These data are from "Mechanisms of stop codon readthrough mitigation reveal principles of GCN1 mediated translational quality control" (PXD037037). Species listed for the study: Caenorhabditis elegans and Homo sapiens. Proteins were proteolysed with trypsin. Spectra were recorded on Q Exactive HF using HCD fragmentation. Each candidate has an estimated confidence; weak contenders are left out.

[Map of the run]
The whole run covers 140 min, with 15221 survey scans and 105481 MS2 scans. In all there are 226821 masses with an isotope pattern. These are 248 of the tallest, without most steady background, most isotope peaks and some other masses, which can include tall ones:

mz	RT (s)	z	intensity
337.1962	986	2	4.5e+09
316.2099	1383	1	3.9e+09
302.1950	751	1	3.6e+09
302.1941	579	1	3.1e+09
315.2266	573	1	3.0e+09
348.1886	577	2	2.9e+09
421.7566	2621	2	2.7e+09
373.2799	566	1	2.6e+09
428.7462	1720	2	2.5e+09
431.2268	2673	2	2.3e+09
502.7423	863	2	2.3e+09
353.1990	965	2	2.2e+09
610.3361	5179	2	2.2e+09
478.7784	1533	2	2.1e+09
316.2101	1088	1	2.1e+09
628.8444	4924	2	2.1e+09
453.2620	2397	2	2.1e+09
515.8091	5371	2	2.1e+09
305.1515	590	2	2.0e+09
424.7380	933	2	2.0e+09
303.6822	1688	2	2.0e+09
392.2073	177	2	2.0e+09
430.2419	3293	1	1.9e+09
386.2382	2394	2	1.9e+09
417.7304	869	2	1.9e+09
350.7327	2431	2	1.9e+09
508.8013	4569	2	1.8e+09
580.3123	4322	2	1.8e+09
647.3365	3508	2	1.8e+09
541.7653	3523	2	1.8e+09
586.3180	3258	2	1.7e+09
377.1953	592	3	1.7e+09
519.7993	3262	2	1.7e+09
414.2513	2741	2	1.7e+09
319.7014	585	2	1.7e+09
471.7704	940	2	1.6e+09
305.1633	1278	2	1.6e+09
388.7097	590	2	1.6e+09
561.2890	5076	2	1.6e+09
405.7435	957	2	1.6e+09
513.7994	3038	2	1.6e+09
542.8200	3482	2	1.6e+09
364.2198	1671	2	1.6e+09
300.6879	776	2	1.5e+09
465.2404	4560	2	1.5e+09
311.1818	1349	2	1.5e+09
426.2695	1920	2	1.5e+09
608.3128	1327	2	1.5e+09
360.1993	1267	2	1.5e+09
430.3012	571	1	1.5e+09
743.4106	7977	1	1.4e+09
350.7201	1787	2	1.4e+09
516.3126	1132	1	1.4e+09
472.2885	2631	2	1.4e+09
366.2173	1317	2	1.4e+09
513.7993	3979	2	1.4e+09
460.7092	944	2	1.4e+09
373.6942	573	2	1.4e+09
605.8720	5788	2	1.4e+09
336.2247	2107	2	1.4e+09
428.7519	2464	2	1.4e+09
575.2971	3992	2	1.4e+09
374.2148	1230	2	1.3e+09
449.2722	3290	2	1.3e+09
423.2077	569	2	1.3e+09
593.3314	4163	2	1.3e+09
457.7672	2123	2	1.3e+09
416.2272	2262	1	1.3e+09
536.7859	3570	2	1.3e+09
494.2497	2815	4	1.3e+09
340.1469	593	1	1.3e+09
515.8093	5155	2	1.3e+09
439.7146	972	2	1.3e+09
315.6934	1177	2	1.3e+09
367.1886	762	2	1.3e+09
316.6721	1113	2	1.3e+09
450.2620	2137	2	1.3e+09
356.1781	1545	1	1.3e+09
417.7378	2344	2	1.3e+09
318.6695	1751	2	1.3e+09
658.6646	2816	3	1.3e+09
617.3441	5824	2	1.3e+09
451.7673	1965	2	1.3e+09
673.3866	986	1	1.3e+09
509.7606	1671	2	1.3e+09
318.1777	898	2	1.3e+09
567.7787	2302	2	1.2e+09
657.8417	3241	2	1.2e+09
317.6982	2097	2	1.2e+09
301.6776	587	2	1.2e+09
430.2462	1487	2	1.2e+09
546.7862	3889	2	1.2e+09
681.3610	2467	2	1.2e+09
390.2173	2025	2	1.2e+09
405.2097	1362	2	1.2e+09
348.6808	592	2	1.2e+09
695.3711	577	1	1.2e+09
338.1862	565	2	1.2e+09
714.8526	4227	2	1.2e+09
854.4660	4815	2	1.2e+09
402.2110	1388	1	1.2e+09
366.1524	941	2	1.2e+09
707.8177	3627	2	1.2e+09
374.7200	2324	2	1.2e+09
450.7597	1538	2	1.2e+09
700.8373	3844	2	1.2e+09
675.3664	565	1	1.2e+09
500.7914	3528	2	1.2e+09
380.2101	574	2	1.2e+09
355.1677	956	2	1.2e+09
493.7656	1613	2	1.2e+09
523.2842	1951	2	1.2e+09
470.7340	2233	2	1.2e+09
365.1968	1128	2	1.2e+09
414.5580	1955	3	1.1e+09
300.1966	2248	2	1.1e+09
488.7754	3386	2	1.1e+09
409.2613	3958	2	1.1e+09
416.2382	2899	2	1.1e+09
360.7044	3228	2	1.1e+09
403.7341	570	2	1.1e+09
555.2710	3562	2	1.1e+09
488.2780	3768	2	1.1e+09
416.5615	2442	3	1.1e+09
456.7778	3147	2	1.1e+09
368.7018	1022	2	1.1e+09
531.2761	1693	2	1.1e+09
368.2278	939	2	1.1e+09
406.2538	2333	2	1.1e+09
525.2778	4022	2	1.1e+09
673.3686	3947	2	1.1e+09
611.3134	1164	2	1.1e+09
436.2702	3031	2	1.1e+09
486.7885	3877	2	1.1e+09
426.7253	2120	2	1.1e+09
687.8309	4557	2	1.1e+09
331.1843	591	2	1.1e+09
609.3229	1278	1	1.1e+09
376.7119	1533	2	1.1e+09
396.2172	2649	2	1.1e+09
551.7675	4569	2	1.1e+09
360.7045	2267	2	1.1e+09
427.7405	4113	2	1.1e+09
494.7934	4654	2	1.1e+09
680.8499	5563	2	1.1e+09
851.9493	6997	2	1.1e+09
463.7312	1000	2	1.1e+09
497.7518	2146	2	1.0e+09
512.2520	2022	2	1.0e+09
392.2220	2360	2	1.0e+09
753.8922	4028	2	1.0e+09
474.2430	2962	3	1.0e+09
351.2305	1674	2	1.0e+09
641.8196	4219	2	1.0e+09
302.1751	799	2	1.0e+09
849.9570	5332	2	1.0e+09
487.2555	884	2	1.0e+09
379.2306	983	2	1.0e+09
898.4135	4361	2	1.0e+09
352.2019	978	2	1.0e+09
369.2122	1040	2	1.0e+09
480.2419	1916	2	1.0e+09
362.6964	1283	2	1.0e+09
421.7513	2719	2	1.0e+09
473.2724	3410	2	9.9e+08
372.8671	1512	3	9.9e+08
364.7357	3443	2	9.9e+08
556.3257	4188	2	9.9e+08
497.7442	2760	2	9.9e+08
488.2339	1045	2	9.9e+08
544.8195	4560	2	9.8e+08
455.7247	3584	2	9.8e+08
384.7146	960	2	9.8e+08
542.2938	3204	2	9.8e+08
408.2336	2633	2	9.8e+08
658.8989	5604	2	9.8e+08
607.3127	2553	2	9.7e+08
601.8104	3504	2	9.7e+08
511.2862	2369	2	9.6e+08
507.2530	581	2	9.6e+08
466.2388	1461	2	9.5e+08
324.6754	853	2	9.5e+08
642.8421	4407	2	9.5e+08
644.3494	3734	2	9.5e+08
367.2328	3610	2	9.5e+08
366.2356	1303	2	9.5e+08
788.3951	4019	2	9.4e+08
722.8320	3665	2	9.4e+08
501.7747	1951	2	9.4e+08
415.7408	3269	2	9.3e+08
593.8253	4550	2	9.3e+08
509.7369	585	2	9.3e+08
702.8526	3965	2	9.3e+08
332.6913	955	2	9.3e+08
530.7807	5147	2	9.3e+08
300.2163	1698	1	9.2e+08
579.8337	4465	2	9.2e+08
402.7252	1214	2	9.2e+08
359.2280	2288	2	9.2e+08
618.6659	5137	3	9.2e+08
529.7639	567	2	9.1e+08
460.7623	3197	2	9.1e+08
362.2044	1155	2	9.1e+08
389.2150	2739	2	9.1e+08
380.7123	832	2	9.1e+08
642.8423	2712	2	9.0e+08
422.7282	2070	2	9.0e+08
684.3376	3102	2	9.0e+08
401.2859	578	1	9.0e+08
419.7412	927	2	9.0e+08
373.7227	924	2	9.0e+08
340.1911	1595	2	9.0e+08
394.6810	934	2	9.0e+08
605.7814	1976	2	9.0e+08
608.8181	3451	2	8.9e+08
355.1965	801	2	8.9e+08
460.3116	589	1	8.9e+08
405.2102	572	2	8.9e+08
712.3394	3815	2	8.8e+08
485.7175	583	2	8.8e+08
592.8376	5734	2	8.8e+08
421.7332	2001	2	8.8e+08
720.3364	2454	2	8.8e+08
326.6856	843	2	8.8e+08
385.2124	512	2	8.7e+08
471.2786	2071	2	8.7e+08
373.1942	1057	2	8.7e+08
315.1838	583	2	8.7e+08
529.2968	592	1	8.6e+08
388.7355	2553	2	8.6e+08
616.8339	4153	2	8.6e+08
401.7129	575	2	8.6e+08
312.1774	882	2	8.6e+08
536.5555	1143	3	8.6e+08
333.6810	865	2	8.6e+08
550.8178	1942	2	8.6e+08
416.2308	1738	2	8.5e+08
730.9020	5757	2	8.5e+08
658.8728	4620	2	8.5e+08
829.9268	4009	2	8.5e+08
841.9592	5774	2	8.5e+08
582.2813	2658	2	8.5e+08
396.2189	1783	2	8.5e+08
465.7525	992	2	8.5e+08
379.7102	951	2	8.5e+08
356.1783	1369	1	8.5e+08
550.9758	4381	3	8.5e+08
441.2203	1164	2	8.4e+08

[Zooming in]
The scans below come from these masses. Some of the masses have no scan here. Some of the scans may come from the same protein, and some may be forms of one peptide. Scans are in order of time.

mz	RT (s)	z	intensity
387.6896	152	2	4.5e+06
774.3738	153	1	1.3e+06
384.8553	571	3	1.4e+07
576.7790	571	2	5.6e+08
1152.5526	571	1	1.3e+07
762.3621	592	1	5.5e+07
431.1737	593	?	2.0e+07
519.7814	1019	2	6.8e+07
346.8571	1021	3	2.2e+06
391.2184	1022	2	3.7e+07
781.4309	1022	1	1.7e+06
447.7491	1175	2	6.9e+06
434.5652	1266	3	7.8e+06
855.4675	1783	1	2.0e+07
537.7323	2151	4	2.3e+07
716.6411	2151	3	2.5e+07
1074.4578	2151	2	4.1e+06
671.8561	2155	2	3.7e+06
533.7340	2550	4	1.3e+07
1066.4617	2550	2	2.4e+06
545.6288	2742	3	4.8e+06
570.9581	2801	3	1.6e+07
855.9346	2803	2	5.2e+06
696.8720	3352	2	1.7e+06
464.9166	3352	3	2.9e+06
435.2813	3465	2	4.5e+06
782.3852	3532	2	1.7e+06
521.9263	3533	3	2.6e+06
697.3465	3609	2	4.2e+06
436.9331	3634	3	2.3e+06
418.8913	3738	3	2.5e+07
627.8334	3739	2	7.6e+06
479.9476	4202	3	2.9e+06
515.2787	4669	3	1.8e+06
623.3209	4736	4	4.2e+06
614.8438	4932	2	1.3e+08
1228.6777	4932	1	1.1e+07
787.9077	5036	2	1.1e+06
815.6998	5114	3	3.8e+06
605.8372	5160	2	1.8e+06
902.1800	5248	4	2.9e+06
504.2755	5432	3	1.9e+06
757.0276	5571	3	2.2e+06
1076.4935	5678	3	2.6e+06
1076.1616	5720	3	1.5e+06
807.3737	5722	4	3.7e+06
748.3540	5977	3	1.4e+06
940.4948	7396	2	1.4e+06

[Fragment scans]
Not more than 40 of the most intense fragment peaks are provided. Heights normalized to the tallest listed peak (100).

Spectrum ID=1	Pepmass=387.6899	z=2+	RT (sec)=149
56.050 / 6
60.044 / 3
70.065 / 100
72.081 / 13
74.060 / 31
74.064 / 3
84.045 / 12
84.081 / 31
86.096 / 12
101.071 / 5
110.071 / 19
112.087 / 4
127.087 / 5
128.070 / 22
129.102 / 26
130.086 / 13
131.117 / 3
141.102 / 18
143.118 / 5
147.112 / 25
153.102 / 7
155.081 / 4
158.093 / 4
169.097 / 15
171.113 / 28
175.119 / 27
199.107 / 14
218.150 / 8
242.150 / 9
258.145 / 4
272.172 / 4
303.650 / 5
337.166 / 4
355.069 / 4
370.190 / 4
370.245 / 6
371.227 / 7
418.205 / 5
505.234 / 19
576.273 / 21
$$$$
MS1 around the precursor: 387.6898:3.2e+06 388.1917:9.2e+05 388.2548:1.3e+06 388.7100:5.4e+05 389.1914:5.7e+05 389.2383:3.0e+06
Explained peaks:
175.119 y1
418.205 y3
505.234 y4
576.273 y5
337.166 y6²⁺
199.107 b2
158.093 y1-NH3
74.060 a1
171.113 a2
242.150 a3
141.102 int(PA-CO)
169.097 int(PA)
60.044 S immonium
70.065 P immonium
84.045 Q-NH3 immonium
101.071 Q immonium
112.087 R-NH3 immonium
Match: TPASQDR, probability 0.99

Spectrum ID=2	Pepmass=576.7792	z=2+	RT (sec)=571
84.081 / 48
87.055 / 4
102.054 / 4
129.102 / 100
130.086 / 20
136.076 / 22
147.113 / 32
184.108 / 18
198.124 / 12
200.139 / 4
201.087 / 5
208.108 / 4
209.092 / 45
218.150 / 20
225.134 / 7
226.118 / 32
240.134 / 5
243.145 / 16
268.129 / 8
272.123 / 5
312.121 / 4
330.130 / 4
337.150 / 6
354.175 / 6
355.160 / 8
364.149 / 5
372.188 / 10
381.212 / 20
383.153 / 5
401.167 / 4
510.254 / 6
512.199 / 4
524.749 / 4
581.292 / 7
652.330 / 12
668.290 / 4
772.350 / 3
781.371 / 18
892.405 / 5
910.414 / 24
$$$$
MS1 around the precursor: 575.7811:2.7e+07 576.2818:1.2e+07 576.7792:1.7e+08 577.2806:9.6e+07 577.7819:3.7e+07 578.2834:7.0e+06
Explained peaks:
147.113 y1
218.150 y2
381.212 y3
510.254 y4
581.292 y5
652.330 y6
781.371 y7
910.414 y8
243.145 b2
372.188 b3
772.350 b7
129.102 y1-H2O
130.086 y1-NH3
200.139 y2-H2O
892.405 y8-H2O
225.134 b2-H2O
226.118 b2-NH3
354.175 b3-H2O
355.160 b3-NH3
87.055 a1
201.087 int(EA)
272.123 int(EAA)
312.121 int(EEA-H2O)
330.130 int(EEA)
364.149 int(AEY)
401.167 int(EEAA)
84.081 K-NH3 immonium
102.054 E immonium
136.076 Y immonium
Match: NKEEAAEYAK, probability 0.99

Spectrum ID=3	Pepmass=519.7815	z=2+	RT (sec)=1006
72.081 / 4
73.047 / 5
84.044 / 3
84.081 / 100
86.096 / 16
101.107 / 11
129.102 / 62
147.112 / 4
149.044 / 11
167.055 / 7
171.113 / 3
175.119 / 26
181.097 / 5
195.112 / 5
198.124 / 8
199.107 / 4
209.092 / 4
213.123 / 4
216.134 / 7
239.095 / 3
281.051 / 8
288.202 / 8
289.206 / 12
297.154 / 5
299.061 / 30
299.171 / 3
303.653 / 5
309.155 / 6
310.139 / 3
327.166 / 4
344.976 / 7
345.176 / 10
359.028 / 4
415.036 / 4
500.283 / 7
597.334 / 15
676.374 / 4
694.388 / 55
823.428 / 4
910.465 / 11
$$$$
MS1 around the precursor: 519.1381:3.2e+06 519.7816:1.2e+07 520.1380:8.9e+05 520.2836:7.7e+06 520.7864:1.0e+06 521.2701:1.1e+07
Explained peaks:
175.119 y1
500.283 y4
597.334 y5
299.171 y5²⁺
694.388 y6
823.428 y7
910.465 y8
216.134 b2
345.176 b3
676.374 y6-H2O
198.124 b2-H2O
199.107 b2-NH3
327.166 b3-H2O
101.107 a1
84.044 E-H2O immonium
84.081 K-NH3 immonium
86.096 L/I immonium
Match: KSEPPPLDR, probability 0.90 / KSERLDYK, probability 0.05
More than one peptide fits the precursor and some of the fragments.

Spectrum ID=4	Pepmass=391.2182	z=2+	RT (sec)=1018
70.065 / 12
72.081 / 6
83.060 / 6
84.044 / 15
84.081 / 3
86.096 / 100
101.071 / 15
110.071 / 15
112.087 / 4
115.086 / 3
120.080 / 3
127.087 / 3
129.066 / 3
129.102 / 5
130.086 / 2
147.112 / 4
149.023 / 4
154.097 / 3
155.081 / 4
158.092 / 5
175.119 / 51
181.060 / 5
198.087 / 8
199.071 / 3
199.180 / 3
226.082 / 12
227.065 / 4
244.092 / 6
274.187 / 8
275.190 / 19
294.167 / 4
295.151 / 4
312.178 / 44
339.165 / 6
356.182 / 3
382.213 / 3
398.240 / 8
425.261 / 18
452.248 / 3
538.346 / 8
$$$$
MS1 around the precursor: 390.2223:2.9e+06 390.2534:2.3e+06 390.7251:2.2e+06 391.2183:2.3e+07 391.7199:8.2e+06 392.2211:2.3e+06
Explained peaks:
175.119 y1
312.178 y2
425.261 y3
538.346 y4
129.066 b2
244.092 b3
158.092 y1-NH3
294.167 y2-H2O
295.151 y2-NH3
226.082 b3-H2O
339.165 b4-H2O
452.248 b5-H2O
101.071 a2
382.213 precursor-H2O²⁺
86.096 L/I immonium
110.071 H immonium
112.087 R-NH3 immonium
Match: AGDILHR, probability 0.95

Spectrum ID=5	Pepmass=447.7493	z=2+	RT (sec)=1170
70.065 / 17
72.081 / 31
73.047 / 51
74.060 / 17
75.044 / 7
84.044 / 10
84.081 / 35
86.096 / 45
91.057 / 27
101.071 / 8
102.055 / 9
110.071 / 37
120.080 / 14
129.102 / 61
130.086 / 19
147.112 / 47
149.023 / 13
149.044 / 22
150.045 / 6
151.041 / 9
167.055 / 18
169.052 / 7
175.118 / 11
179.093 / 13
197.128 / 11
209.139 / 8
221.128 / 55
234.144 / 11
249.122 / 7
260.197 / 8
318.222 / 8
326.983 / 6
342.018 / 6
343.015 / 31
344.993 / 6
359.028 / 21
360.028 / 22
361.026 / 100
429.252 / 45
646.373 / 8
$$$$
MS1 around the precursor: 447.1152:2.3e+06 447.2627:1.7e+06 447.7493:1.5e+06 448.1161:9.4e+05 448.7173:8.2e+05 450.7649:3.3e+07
Explained peaks:
147.112 y1
646.373 y5
249.122 b2
129.102 y1-H2O
130.086 y1-NH3
74.060 a1
221.128 a2
84.044 E-H2O immonium
84.081 K-NH3 immonium
86.096 L/I immonium
102.055 E immonium
120.080 F immonium
Match: TFEELKK, probability 0.55 / FTEELKK, probability 0.05
More than one peptide fits the precursor and some of the fragments.

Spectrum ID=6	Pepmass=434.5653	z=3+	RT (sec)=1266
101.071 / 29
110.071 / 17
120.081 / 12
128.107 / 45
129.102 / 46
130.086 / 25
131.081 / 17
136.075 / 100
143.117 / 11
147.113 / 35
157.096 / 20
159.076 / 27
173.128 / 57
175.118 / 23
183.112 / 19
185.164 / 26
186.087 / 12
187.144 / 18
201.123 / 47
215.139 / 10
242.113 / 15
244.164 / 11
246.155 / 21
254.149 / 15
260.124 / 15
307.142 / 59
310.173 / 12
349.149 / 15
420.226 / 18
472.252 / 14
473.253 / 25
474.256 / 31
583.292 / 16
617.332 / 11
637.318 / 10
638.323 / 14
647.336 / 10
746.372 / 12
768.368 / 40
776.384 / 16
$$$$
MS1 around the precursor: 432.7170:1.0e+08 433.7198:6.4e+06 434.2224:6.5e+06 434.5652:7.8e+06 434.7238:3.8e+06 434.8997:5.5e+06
Explained peaks:
147.113 y1
129.102 y1-H2O
130.086 y1-NH3
101.071 Q immonium
110.071 H immonium
Match: KPEGPRSHQHK via the M+1 peak, probability 0.55

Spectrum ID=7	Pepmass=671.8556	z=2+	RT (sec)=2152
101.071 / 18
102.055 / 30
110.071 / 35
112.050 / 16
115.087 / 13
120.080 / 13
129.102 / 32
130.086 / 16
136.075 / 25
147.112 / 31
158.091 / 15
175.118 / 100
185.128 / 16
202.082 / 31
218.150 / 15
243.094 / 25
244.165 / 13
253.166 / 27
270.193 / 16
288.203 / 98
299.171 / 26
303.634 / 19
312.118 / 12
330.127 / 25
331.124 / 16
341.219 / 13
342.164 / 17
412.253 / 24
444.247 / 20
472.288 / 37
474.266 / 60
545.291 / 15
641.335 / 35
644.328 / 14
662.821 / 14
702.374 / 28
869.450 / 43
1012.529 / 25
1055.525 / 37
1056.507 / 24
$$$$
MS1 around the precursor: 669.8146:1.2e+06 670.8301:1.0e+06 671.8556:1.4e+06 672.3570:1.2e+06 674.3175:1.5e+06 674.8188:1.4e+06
Explained peaks:
175.118 y1
288.203 y2
474.266 y4
702.374 y6
270.193 b2
641.335 b5
869.450 b7
1055.525 b9
158.091 y1-NH3
1056.507 y9-NH3
253.166 b2-NH3
101.071 Q immonium
102.055 E immonium
Match: LRQQDLDGELR, probability 0.99
Looks chimeric with: NSEPAGLETPEAK, 2+, precursor 671.83. Ions: y1 147.112, b2 202.082, y2 218.150, b3 331.124, y4 444.247, y5 545.291, y10 1012.529

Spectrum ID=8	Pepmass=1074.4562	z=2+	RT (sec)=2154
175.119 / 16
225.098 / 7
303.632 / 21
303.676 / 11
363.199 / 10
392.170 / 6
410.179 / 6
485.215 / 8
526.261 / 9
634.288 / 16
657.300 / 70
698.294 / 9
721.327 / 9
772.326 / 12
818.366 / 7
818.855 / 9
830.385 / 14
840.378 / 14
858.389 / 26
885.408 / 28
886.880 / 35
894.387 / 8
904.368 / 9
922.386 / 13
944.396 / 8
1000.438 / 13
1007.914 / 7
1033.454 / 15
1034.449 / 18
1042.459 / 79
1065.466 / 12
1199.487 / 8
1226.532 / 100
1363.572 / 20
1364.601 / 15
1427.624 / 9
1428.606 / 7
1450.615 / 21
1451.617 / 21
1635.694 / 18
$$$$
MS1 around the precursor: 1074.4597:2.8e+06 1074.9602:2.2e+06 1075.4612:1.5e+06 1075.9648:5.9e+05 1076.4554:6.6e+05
Explained peaks:
175.119 y1
363.199 y3
526.261 y4
657.300 y5
772.326 y6
885.408 y7
1000.438 y8
1226.532 y10
1363.572 y11
1450.615 y12
1635.694 y14
818.366 y14²⁺
886.880 y15²⁺
944.396 y16²⁺
698.294 b6
922.386 b8
634.288 b6-CH4SO
721.327 b7-CH4SO
904.368 b8-H2O
894.387 a8
1042.459 precursor-CH4SO²⁺
1065.466 precursor-H2O²⁺
225.098 int(SH)
410.179 int(HGQS)
1451.617 y12+i
Match: LM(ox)DHGQSHPEDIDMYSTR, probability 0.99

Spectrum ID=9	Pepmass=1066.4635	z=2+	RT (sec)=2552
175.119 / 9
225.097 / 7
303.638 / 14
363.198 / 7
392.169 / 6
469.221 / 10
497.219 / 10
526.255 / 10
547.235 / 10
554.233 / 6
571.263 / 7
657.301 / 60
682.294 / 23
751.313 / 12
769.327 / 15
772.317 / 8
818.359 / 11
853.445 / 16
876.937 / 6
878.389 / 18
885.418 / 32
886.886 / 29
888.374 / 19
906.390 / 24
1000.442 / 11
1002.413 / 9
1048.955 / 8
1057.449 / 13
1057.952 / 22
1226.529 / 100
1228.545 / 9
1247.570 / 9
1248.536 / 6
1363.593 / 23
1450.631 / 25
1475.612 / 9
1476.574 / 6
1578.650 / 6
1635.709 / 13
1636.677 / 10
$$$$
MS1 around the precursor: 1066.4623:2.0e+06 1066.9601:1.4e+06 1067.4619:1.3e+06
Against scan 8, the neutral mass is about 15.99 Da lighter. Shared peaks include scan 8's y7, y8, y10, y11, y12, y14, y14²⁺ and y15²⁺. Moved by the same mass: scan 8's b6 to 682.294, b8 to 906.390.
Explained peaks:
175.119 y1
363.198 y3
526.255 y4
657.301 y5
772.317 y6
885.418 y7
1000.442 y8
1226.529 y10
1363.593 y11
1450.631 y12
1635.709 y14
818.359 y14²⁺
886.886 y15²⁺
497.219 b4
554.233 b5
682.294 b6
769.327 b7
906.390 b8
1475.612 b13
878.389 y15-NH3²⁺
751.313 b7-H2O
888.374 b8-H2O
469.221 a4
1057.449 precursor-H2O²⁺
1057.952 precursor-NH3²⁺
225.097 int(SH)
Match: LMDHGQSHPEDIDMYSTR, probability 0.99

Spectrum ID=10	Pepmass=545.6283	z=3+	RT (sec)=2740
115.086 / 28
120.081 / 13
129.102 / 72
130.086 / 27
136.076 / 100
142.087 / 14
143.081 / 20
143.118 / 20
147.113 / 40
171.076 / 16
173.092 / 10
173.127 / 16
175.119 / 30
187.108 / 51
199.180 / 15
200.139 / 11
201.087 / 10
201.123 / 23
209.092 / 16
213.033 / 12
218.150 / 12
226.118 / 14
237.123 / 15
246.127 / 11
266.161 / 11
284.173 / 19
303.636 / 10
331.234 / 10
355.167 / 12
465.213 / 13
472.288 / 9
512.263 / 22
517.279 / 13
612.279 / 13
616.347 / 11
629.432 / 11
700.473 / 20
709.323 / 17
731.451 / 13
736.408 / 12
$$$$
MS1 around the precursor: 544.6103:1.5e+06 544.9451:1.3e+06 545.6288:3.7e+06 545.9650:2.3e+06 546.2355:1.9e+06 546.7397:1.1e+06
Explained peaks:
147.113 y1
218.150 y2
331.234 y3
629.432 y5
700.473 y6
129.102 y1-H2O
130.086 y1-NH3
200.139 y2-H2O
201.123 y2-NH3
226.118 b2-NH3
136.076 Y immonium
Match: NKEEAAEYAK(cam)LLAK, probability 0.40

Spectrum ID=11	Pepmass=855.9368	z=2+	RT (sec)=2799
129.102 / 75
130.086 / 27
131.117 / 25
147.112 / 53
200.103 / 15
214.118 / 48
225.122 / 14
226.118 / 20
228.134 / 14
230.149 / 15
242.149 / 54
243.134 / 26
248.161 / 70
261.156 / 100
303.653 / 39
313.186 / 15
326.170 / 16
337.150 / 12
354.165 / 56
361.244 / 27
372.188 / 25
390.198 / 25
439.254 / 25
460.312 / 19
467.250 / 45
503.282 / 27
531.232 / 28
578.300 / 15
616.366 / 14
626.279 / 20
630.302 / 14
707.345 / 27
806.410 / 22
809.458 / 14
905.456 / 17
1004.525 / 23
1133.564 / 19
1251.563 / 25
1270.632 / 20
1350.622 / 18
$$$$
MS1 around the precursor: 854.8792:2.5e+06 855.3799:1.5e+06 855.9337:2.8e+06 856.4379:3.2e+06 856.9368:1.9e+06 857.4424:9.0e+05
Explained peaks:
147.112 y1
248.161 y2
361.244 y3
460.312 y4
905.456 y8
1004.525 y9
1133.564 y10
1270.632 y11
214.118 b2
578.300 b5
707.345 b6
806.410 b7
1251.563 b11
626.279 b11²⁺
1350.622 b12
129.102 y1-H2O
130.086 y1-NH3
230.149 y2-H2O
228.134 int(NL)
Match: VNLNHEVSNEDVLTK, probability 0.99

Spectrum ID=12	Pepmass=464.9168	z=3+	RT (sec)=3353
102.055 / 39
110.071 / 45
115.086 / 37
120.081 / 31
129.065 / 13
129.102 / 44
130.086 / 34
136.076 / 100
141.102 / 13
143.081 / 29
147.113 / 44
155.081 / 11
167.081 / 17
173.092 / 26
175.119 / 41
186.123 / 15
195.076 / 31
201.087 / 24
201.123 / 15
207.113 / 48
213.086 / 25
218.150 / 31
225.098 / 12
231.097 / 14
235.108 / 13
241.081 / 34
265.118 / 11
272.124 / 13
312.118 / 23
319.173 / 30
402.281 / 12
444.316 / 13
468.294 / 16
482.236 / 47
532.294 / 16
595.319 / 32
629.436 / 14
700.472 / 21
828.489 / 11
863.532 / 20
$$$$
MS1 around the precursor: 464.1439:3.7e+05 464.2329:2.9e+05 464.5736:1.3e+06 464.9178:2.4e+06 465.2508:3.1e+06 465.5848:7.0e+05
Explained peaks:
147.113 y1
218.150 y2
444.316 y4
629.436 y5
700.472 y6
863.532 y7
129.102 y1-H2O
130.086 y1-NH3
201.123 y2-NH3
241.081 b2-H2O
312.118 b3-H2O
102.055 a1
231.097 a2
272.124 int(EAA)
136.076 Y immonium
Match: EEAAEYAK(cam)LLAK, probability 0.90

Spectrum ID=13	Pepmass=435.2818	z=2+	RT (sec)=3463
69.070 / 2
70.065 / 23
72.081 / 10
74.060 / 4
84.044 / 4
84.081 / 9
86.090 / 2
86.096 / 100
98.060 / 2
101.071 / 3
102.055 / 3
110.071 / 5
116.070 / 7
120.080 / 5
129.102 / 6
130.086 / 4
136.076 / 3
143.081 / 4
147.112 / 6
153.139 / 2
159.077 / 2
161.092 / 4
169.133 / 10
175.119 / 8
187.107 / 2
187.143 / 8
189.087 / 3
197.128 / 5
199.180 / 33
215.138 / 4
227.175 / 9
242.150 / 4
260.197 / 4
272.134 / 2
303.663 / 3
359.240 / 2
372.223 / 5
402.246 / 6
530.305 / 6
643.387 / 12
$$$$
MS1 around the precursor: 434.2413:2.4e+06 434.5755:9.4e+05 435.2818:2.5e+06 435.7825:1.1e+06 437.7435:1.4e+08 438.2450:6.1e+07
Explained peaks:
175.119 y1
402.246 y3
530.305 y4
643.387 y5
227.175 b2
272.134 y2-NH3
199.180 a2
242.150 int(LQ)
84.044 Q-NH3 immonium
86.096 L/I immonium
101.071 Q immonium
Match: IILQLNR, probability 0.65

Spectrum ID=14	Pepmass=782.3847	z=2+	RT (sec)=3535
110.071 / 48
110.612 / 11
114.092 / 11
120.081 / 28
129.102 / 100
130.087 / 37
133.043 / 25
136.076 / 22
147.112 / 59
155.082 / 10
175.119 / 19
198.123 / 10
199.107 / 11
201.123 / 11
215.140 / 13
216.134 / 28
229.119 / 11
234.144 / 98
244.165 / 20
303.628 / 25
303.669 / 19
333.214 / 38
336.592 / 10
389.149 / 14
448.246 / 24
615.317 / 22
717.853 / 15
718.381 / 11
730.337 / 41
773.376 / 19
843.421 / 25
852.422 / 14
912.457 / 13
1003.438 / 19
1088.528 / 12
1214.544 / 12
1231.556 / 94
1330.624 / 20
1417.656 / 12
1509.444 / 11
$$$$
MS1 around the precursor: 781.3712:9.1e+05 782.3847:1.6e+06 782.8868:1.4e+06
Explained peaks:
147.112 y1
234.144 y2
333.214 y3
448.246 y4
717.853 y12²⁺
615.317 b5
730.337 b6
843.421 b7
1003.438 b8
1231.556 b10
1330.624 b11
1417.656 b12
129.102 y1-H2O
130.087 y1-NH3
216.134 y2-H2O
1214.544 b10-NH3
215.140 a2
773.376 precursor-H2O²⁺
201.123 int(DL-CO)
229.119 int(DL)
389.149 int(DLC(cam))
133.043 C(cam) immonium
Match: EIRTDDLC(cam)LDVSK, probability 0.99

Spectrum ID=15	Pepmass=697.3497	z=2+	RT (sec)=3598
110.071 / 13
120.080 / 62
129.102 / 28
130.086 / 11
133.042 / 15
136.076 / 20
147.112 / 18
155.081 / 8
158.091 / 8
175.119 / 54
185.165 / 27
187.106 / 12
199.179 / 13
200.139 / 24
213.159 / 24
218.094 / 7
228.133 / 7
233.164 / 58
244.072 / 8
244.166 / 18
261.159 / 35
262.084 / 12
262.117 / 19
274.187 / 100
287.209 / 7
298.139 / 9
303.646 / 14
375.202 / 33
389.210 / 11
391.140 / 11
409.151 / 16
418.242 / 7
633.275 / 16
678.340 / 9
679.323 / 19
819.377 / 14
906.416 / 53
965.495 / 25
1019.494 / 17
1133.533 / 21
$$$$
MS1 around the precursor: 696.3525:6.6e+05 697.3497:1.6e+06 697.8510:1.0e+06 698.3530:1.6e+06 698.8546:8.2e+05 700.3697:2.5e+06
Explained peaks:
175.119 y1
274.187 y2
389.210 y3
633.275 y5
819.377 y6
906.416 y7
1019.494 y8
1133.533 y9
261.159 b2
375.202 b3
158.091 y1-NH3
233.164 a2
200.139 int(NL-CO)
228.133 int(NL)
262.117 int(FN)
120.080 F immonium
Match: LFNLSK(cm)EDDVR, probability 0.75

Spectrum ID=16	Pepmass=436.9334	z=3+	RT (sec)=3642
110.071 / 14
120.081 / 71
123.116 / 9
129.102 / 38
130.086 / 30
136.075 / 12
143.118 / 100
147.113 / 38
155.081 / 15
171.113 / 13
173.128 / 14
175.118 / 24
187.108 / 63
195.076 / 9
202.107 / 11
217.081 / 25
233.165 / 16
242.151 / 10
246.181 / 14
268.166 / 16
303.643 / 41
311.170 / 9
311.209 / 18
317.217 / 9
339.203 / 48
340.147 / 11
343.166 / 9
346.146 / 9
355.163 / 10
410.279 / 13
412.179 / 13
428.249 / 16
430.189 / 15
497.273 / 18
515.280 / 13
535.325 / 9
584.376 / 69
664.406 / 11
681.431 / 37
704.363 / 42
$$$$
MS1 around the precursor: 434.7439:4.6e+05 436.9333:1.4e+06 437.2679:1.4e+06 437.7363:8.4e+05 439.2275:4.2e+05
Explained peaks:
147.113 y1
246.181 y2
317.217 y3
584.376 y6
681.431 y7
428.249 b3
515.280 b4
129.102 y1-H2O
130.086 y1-NH3
664.406 y7-NH3
497.273 b4-H2O
242.151 int(GLA)
268.166 int(PGL)
339.203 int(PGLA)
535.325 int(PPGLAV)
Match: LK(cm)QSLPPGLAVK, probability 0.70

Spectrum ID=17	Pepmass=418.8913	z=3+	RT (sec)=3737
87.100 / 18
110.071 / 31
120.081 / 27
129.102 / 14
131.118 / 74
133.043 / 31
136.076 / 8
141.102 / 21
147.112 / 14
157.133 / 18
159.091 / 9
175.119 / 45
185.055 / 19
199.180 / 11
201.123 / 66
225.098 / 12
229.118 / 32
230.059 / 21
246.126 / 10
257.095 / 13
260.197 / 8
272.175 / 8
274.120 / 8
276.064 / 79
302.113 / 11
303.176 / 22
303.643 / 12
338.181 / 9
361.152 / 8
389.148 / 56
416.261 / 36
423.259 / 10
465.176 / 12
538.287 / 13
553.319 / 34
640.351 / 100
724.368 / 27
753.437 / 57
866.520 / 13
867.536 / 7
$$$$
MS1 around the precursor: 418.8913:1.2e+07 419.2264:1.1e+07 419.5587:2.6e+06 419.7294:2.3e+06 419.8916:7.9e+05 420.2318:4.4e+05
Explained peaks:
175.119 y1
303.176 y2
416.261 y3
553.319 y4
640.351 y5
753.437 y6
866.520 y7
274.120 b2
389.148 b3
246.126 a2
361.152 a3
201.123 int(LS)
225.098 int(SH)
229.118 int(DL)
276.064 int(C(cam)D)
338.181 int(LSH)
110.071 H immonium
133.043 C(cam) immonium
Match: LC(cam)DLLSHLQR, probability 0.99

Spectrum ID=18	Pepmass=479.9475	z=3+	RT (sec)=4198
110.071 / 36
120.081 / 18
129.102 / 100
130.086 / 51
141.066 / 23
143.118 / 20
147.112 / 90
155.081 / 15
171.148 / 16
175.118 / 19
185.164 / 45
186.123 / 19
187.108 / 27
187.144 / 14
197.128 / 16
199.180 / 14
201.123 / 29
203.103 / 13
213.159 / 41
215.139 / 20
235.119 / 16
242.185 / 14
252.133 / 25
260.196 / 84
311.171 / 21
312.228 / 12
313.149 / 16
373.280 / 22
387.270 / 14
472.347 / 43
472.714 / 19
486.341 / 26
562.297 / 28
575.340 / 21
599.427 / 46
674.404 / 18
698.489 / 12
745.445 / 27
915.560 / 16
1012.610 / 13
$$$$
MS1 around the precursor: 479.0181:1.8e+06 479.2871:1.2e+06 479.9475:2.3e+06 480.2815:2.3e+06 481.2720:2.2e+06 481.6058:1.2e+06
Explained peaks:
147.112 y1
260.196 y2
575.340 y4
674.404 y5
745.445 y6
915.560 y8
1012.610 y9
129.102 y1-H2O
130.086 y1-NH3
242.185 y2-H2O
311.171 b3-H2O
562.297 b6-H2O
252.133 int(PPG)
Match: QSLPPGLAVK(cm)ELK, probability 0.75

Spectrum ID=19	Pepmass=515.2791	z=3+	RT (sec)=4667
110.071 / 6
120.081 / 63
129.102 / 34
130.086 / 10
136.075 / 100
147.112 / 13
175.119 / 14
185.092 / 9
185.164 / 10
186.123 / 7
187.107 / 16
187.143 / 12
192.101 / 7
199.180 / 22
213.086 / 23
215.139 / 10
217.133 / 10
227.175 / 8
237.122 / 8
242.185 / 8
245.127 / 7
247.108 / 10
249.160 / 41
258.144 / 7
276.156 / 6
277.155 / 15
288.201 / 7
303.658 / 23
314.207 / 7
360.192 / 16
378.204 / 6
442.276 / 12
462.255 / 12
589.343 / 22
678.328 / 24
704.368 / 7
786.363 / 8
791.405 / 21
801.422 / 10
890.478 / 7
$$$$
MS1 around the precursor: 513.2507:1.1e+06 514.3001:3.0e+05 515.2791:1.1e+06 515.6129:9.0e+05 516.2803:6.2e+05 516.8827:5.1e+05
Explained peaks:
147.112 y1
276.156 y2
462.255 y3
678.328 y5
791.405 y6
890.478 y7
277.155 b2
129.102 y1-H2O
130.086 y1-NH3
258.144 y2-H2O
249.160 a2
314.207 int(TLV)
360.192 int(LYT-H2O)
378.204 int(LYT)
136.075 Y immonium
Match: YLYTLVITDK(cm)EK, probability 0.75

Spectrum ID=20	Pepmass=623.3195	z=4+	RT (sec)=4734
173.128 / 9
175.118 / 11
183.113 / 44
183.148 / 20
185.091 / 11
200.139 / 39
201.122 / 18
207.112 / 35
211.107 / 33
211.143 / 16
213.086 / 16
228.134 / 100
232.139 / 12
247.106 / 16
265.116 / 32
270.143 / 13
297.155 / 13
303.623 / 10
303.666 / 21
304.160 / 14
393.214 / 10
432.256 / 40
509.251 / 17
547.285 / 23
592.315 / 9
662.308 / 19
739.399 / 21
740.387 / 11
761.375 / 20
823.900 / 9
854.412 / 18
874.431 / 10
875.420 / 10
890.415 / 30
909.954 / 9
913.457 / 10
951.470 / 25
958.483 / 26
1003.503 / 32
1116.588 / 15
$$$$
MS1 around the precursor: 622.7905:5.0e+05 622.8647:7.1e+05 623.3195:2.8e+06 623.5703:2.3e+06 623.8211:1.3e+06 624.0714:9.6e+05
Explained peaks:
432.256 y3
547.285 y4
662.308 y5
761.375 y6
890.415 y7
1003.503 y8
1116.588 y9
823.900 y13²⁺
874.431 y14²⁺
909.954 y15²⁺
958.483 y16²⁺
228.134 b2
211.107 b2-NH3
200.139 a2
173.128 int(IS-CO)
183.113 int(IS-H2O)
201.122 int(IS)
270.143 int(PAT)
Match: LNISFPATGC(cam)QK(cam)LIEVDDERK, probability 0.75

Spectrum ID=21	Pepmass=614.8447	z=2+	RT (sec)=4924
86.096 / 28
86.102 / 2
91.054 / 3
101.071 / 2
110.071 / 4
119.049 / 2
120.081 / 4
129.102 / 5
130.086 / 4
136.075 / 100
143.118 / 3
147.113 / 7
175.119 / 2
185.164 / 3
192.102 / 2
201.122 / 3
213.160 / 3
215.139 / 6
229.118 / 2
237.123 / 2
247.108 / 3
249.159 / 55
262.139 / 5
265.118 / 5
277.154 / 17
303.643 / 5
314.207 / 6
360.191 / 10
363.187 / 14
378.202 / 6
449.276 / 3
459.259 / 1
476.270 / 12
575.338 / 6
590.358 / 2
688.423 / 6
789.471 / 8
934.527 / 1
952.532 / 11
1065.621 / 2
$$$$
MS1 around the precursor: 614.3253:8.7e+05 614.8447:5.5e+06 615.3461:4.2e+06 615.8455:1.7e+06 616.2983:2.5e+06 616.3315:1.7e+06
Explained peaks:
147.113 y1
262.139 y2
363.187 y3
476.270 y4
575.338 y5
688.423 y6
789.471 y7
952.532 y8
1065.621 y9
277.154 b2
129.102 y1-H2O
130.086 y1-NH3
934.527 y8-H2O
249.159 a2
185.164 int(LV-CO)
213.160 int(LV)
215.139 int(TL)
237.123 int(YT-CO)
247.108 int(YT-H2O)
265.118 int(YT)
314.207 int(TLV)
360.191 int(LYT-H2O)
378.202 int(LYT)
86.096 L/I immonium
136.075 Y immonium
Match: YLYTLVITDK, probability 0.99

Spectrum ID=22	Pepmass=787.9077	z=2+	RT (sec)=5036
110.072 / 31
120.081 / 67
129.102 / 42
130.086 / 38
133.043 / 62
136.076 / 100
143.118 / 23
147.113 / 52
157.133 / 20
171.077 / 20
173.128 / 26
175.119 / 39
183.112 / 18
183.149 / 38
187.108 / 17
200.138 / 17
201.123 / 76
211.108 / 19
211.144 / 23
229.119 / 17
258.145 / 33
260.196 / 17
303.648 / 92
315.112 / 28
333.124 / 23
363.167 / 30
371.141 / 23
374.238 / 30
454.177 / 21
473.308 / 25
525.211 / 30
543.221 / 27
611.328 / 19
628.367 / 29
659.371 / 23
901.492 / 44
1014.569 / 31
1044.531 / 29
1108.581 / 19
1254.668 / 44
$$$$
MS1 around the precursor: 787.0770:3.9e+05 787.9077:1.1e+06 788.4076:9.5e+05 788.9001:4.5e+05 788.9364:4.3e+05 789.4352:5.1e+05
Explained peaks:
147.113 y1
260.196 y2
374.238 y3
473.308 y4
659.371 y6
901.492 y8
1014.569 y9
229.119 b2
129.102 y1-H2O
130.086 y1-NH3
211.108 b2-H2O
371.141 b3-H2O
543.221 b5-H2O
201.123 a2
315.112 int(C(cam)TA-H2O)
333.124 int(C(cam)TA)
133.043 C(cam) immonium
Match: EVC(cam)TALLEADVNIK, probability 0.99

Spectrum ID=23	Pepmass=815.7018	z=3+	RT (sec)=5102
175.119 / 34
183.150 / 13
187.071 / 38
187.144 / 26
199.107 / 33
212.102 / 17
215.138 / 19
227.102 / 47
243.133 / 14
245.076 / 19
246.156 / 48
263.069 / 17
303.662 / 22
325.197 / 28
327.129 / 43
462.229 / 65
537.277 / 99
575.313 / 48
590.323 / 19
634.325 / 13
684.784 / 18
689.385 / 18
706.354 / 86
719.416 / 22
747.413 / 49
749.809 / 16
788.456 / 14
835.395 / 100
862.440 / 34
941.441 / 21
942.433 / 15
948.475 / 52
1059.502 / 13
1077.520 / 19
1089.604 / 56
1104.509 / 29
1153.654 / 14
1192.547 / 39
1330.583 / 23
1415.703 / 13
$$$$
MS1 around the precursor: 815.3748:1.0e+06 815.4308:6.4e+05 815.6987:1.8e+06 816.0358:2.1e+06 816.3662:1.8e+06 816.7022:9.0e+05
Explained peaks:
175.119 y1
246.156 y2
462.229 y4
575.313 y5
706.354 y6
835.395 y7
948.475 y8
1077.520 y9
1192.547 y10
325.197 b3
537.277 b5
634.325 b6
747.413 b7
862.440 b8
684.784 b12²⁺
1059.502 y9-H2O
719.416 a7
215.138 int(EL-CO)
243.133 int(EL)
245.076 int(DE)
263.069 int(DM(ox))
Match: PARPDPIDM(ox)DEDELEMLSEAR, probability 0.99

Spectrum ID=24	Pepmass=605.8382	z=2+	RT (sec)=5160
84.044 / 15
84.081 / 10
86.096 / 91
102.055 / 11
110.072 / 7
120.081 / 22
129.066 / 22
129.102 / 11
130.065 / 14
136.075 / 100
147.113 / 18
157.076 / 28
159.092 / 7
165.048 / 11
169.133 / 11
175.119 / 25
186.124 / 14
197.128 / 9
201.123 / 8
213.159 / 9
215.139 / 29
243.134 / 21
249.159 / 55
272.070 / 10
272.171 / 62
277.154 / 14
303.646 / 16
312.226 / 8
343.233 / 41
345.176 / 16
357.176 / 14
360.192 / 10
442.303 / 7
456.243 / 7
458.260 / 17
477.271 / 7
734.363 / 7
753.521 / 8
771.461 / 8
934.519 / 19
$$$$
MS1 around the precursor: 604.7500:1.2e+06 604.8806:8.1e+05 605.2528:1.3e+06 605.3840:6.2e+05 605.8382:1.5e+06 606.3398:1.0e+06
Compared with scan 21, this peptide measures about 18.01 Da lighter. Recurring here: that scan's b2 and y1. Shifted by that mass: scan 21's y3 to 345.176, y4 to 458.260, y7 to 771.461, y8 to 934.519.
Explained peaks:
147.113 y1
345.176 y3
458.260 y4
771.461 y7
934.519 y8
277.154 b2
129.102 y1-H2O
249.159 a2
197.128 int(TL-H2O)
213.159 int(LV)
215.139 int(TL)
477.271 int(YTLV)
84.081 K-NH3 immonium
86.096 L/I immonium
136.075 Y immonium
Match: YLYTLVITD(-h2o)K, probability 0.60 / YLYTLVIT(-h2o)DK, probability 0.15
The site of the modification is ambiguous.

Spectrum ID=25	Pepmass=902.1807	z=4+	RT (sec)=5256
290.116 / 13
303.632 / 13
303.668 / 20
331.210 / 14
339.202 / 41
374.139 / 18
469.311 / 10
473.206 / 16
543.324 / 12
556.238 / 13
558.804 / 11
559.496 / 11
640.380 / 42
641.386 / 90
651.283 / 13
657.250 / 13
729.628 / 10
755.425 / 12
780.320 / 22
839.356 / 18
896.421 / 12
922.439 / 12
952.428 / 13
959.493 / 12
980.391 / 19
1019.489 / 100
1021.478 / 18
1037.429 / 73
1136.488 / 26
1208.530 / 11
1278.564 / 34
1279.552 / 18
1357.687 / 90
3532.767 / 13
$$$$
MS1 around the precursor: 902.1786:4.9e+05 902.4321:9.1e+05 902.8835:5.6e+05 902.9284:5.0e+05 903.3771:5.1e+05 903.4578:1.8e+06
Explained peaks:
331.210 y3
922.439 y9
1019.489 y10
1357.687 y13
651.283 b5
780.320 b6
980.391 b8
1037.429 b9
1136.488 b10
1278.564 b12
290.116 int(TMG)
339.202 int(PLQ)
374.139 int(PEM(ox))
473.206 int(PEM(ox)V)
657.250 int(PADPEM(ox))
Match: HQQEQEAEGVAAPADPEM(ox)VTLPLQPSSTMGQVGR via the M+1 peak, probability 0.90

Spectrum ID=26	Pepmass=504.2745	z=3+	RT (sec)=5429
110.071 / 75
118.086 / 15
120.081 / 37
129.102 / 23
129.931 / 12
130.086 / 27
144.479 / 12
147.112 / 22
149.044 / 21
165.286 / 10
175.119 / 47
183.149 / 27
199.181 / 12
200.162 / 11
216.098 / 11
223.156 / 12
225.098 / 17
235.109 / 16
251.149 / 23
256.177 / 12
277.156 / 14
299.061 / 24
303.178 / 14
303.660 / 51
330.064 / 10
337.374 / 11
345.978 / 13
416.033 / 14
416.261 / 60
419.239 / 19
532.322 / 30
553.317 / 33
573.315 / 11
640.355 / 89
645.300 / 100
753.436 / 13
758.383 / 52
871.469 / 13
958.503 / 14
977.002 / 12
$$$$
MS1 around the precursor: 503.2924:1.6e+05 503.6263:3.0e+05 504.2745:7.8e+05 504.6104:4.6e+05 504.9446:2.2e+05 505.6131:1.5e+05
Explained peaks: none made
Match: no reliable match

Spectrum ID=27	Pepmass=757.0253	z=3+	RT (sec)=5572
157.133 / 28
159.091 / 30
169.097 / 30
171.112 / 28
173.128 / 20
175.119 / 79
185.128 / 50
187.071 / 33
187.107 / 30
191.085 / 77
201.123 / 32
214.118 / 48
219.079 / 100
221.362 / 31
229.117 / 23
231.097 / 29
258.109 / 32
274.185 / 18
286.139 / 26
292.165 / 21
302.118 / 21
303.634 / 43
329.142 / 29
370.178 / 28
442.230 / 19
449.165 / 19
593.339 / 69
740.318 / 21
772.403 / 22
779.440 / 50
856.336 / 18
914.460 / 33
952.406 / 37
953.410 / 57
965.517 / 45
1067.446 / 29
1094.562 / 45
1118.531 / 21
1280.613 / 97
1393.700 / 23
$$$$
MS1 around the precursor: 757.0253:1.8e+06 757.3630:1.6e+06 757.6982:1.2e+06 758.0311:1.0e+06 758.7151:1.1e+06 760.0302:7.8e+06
Explained peaks:
175.119 y1
274.185 y2
593.339 y5
779.440 y6
965.517 y7
1094.562 y8
1280.613 y10
1393.700 y11
219.079 b2
449.165 b4
302.118 b3-H2O
191.085 a2
157.133 int(AL-CO)
171.112 int(VA)
185.128 int(AL)
187.071 int(AD)
201.123 int(EV-CO)
229.117 int(EV)
231.097 int(TE)
258.109 int(AAD)
329.142 int(AADA)
159.091 W immonium
Match: M(ox)ATEVAADALGEEWK(cm)GYVVR, probability 0.75

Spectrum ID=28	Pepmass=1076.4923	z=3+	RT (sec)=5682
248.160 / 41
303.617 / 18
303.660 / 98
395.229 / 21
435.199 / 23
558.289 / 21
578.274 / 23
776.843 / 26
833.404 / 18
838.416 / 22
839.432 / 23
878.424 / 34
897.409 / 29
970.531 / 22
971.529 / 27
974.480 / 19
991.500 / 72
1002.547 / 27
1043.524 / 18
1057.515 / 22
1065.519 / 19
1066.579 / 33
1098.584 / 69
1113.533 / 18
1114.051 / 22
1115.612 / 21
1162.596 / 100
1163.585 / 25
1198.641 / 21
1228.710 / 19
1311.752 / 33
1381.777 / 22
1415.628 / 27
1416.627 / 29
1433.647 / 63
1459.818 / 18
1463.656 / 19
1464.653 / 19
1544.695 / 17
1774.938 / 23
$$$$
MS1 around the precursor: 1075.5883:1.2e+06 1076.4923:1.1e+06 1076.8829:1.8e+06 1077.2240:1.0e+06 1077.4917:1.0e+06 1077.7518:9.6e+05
Explained peaks:
248.160 y2
395.229 y3
558.289 y4
1433.647 y12
435.199 b3
1415.628 b11
776.843 b12²⁺
833.404 b13²⁺
897.409 b14²⁺
1416.627 b23²⁺
1544.695 y13-NH3
Match: RYDSEFQTM(ox)LQHLQPTAENAYEYFTK via the M+1 peak, probability 0.85

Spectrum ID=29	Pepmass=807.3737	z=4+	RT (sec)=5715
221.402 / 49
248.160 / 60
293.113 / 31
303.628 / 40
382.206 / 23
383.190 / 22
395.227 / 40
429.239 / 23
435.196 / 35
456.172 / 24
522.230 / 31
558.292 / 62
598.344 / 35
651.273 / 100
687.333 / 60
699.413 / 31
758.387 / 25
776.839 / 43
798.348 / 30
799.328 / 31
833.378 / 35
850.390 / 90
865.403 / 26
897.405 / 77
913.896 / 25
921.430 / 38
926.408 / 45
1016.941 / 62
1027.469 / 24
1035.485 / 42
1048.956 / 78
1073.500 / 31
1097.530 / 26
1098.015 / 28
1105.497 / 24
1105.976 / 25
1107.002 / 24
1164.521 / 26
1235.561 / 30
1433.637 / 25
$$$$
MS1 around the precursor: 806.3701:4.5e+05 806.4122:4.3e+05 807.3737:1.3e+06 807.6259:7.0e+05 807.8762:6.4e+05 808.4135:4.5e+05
Explained peaks:
248.160 y2
395.227 y3
558.292 y4
687.333 y5
850.390 y6
921.430 y7
1035.485 y8
1164.521 y9
1235.561 y10
1433.637 y12
435.196 b3
522.230 b4
651.273 b5
798.348 b6
926.408 b7
776.839 b12²⁺
833.378 b13²⁺
897.405 b14²⁺
1027.469 b25³⁺
293.113 int(YE)
456.172 int(YEY)
Match: RYDSEFQTM(ox)LQHLQPTAENAYEYFTK, probability 0.99

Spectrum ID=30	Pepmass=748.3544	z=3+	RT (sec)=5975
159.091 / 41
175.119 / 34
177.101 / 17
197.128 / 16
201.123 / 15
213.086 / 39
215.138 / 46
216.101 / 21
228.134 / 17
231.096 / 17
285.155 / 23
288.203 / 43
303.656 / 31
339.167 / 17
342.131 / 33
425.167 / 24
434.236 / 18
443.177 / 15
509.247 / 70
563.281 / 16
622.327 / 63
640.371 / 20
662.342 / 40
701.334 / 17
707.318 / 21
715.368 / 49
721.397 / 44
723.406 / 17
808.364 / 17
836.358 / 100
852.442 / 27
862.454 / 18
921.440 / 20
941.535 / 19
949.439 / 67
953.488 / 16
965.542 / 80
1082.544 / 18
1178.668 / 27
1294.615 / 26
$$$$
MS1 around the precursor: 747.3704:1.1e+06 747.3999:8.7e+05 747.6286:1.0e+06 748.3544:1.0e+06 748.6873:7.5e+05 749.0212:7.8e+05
Explained peaks:
175.119 y1
509.247 y4
622.327 y5
721.397 y6
852.442 y7
953.488 y8
1082.544 y9
1294.615 y11
707.318 b5
836.358 b6
949.439 b7
808.364 a6
285.155 int(IGN)
342.131 int(PDE)
443.177 int(PDET)
Match: R(cit)C(cam)FIEEIPDETMVIGNYR, probability 0.55

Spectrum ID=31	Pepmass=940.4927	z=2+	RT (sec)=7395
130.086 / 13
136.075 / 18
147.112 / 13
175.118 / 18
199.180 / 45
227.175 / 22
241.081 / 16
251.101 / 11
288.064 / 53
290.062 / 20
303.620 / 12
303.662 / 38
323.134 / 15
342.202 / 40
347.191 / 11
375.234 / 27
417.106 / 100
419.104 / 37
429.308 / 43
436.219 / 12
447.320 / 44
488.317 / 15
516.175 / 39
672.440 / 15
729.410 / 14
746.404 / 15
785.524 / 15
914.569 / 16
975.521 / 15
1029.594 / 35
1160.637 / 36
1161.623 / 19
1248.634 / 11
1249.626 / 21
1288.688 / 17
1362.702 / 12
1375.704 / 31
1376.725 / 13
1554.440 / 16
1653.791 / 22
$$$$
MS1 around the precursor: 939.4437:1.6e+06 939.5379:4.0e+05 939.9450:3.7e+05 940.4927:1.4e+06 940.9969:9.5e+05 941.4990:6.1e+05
Explained peaks:
175.118 y1
375.234 y3
488.317 y4
672.440 y6
785.524 y7
914.569 y8
1029.594 y9
1160.637 y10
1288.688 y11
1375.704 y12
1653.791 y14
227.175 b2
342.202 b3
199.180 a2
136.075 Y immonium
Match: IIDYSQMDELALLSLR, probability 0.99

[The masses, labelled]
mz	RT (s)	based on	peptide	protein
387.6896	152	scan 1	TPASQDR	CDC5L
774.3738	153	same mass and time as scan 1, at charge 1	TPASQDR	CDC5L
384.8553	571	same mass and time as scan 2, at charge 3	NKEEAAEYAK	RPS6
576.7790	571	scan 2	NKEEAAEYAK	RPS6
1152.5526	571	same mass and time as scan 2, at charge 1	NKEEAAEYAK	RPS6
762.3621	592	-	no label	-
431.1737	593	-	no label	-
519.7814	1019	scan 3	KSEPPPLDR	MRPL37
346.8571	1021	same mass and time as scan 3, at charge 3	KSEPPPLDR	MRPL37
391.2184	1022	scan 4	AGDILHR	PDCD11
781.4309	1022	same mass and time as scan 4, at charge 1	AGDILHR	PDCD11
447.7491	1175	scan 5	TFEELKK (uncertain)	CDC5L (or a close relative), if the peptide is right
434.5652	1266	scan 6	KPEGPRSHQHK via the M+1 peak (uncertain)	ABCB8, if the peptide is right
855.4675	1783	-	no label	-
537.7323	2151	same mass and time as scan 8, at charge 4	LM(ox)DHGQSHPEDIDMYSTR	APOOL
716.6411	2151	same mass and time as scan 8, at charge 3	LM(ox)DHGQSHPEDIDMYSTR	APOOL
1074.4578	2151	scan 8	LM(ox)DHGQSHPEDIDMYSTR	APOOL
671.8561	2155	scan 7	LRQQDLDGELR	CDC5L
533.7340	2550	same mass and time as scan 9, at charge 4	LMDHGQSHPEDIDMYSTR	APOOL
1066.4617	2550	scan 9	LMDHGQSHPEDIDMYSTR	APOOL
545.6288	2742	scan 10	NKEEAAEYAK(cam)LLAK (only a guess)	RPS6, if the peptide is right
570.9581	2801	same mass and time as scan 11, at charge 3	VNLNHEVSNEDVLTK	FASTKD2
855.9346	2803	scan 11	VNLNHEVSNEDVLTK	FASTKD2
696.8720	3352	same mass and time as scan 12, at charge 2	EEAAEYAK(cam)LLAK	RPS6
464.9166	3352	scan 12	EEAAEYAK(cam)LLAK	RPS6
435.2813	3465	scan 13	IILQLNR (uncertain)	CARD19 (or a close relative), if the peptide is right
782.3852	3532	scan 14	EIRTDDLC(cam)LDVSK	GALNT1
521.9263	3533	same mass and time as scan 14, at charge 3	EIRTDDLC(cam)LDVSK	GALNT1
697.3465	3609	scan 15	LFNLSK(cm)EDDVR (uncertain)	RPS6, if the peptide is right
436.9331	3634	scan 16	LK(cm)QSLPPGLAVK (uncertain)	RPL38, if the peptide is right
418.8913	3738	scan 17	LC(cam)DLLSHLQR	CARD19 (or a close relative)
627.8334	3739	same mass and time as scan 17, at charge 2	LC(cam)DLLSHLQR	CARD19 (or a close relative)
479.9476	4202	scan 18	QSLPPGLAVK(cm)ELK (uncertain)	RPL38, if the peptide is right
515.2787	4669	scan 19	YLYTLVITDK(cm)EK (uncertain)	RPL38, if the peptide is right
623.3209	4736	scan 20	LNISFPATGC(cam)QK(cam)LIEVDDERK (uncertain)	RPS6, if the peptide is right
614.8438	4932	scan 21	YLYTLVITDK	RPL38
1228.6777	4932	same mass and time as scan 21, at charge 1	YLYTLVITDK	RPL38
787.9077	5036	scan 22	EVC(cam)TALLEADVNIK	SRP54
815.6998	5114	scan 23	PARPDPIDM(ox)DEDELEMLSEAR	CDC5L
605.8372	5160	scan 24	YLYTLVITD(-h2o)K (uncertain)	RPL38, if the peptide is right
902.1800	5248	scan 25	HQQEQEAEGVAAPADPEM(ox)VTLPLQPSSTMGQVGR via the M+1 peak	BAK1
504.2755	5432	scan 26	no label	-
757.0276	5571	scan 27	M(ox)ATEVAADALGEEWK(cm)GYVVR (uncertain)	RPS6, if the peptide is right
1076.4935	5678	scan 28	RYDSEFQTM(ox)LQHLQPTAENAYEYFTK via the M+1 peak	BAK1
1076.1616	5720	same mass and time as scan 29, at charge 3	RYDSEFQTM(ox)LQHLQPTAENAYEYFTK	BAK1
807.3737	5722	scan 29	RYDSEFQTM(ox)LQHLQPTAENAYEYFTK	BAK1
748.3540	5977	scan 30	R(cit)C(cam)FIEEIPDETMVIGNYR (uncertain)	TMED4, if the peptide is right
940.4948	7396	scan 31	IIDYSQMDELALLSLR	PDCD11

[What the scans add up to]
- Scans 1, 7 and 23: 3 peptides of Cell division cycle 5-like protein (CDC5L, Q99459, Homo sapiens). These scans cover residues 136-156, 242-252 and 355-361 of its 802 residues. Scan 5 may belong here too.
- Scans 2 and 12: 2 peptides of Small ribosomal subunit protein eS6 (RPS6, P62753, Homo sapiens). These scans cover residues 202-215 of its 249 residues. Scans 10, 15, 20 and 27 may belong here too.
- Scans 4 and 31: 2 peptides of Protein RRP5 homolog (PDCD11, Q14690, Homo sapiens). These scans cover residues 421-436 and 685-691 of its 1871 residues.
- Scans 25, 28 and 29: 2 peptides of Bcl-2 homologous antagonist/killer (BAK1, Q16611, Homo sapiens). These scans cover residues 43-76 and 88-113 of its 211 residues.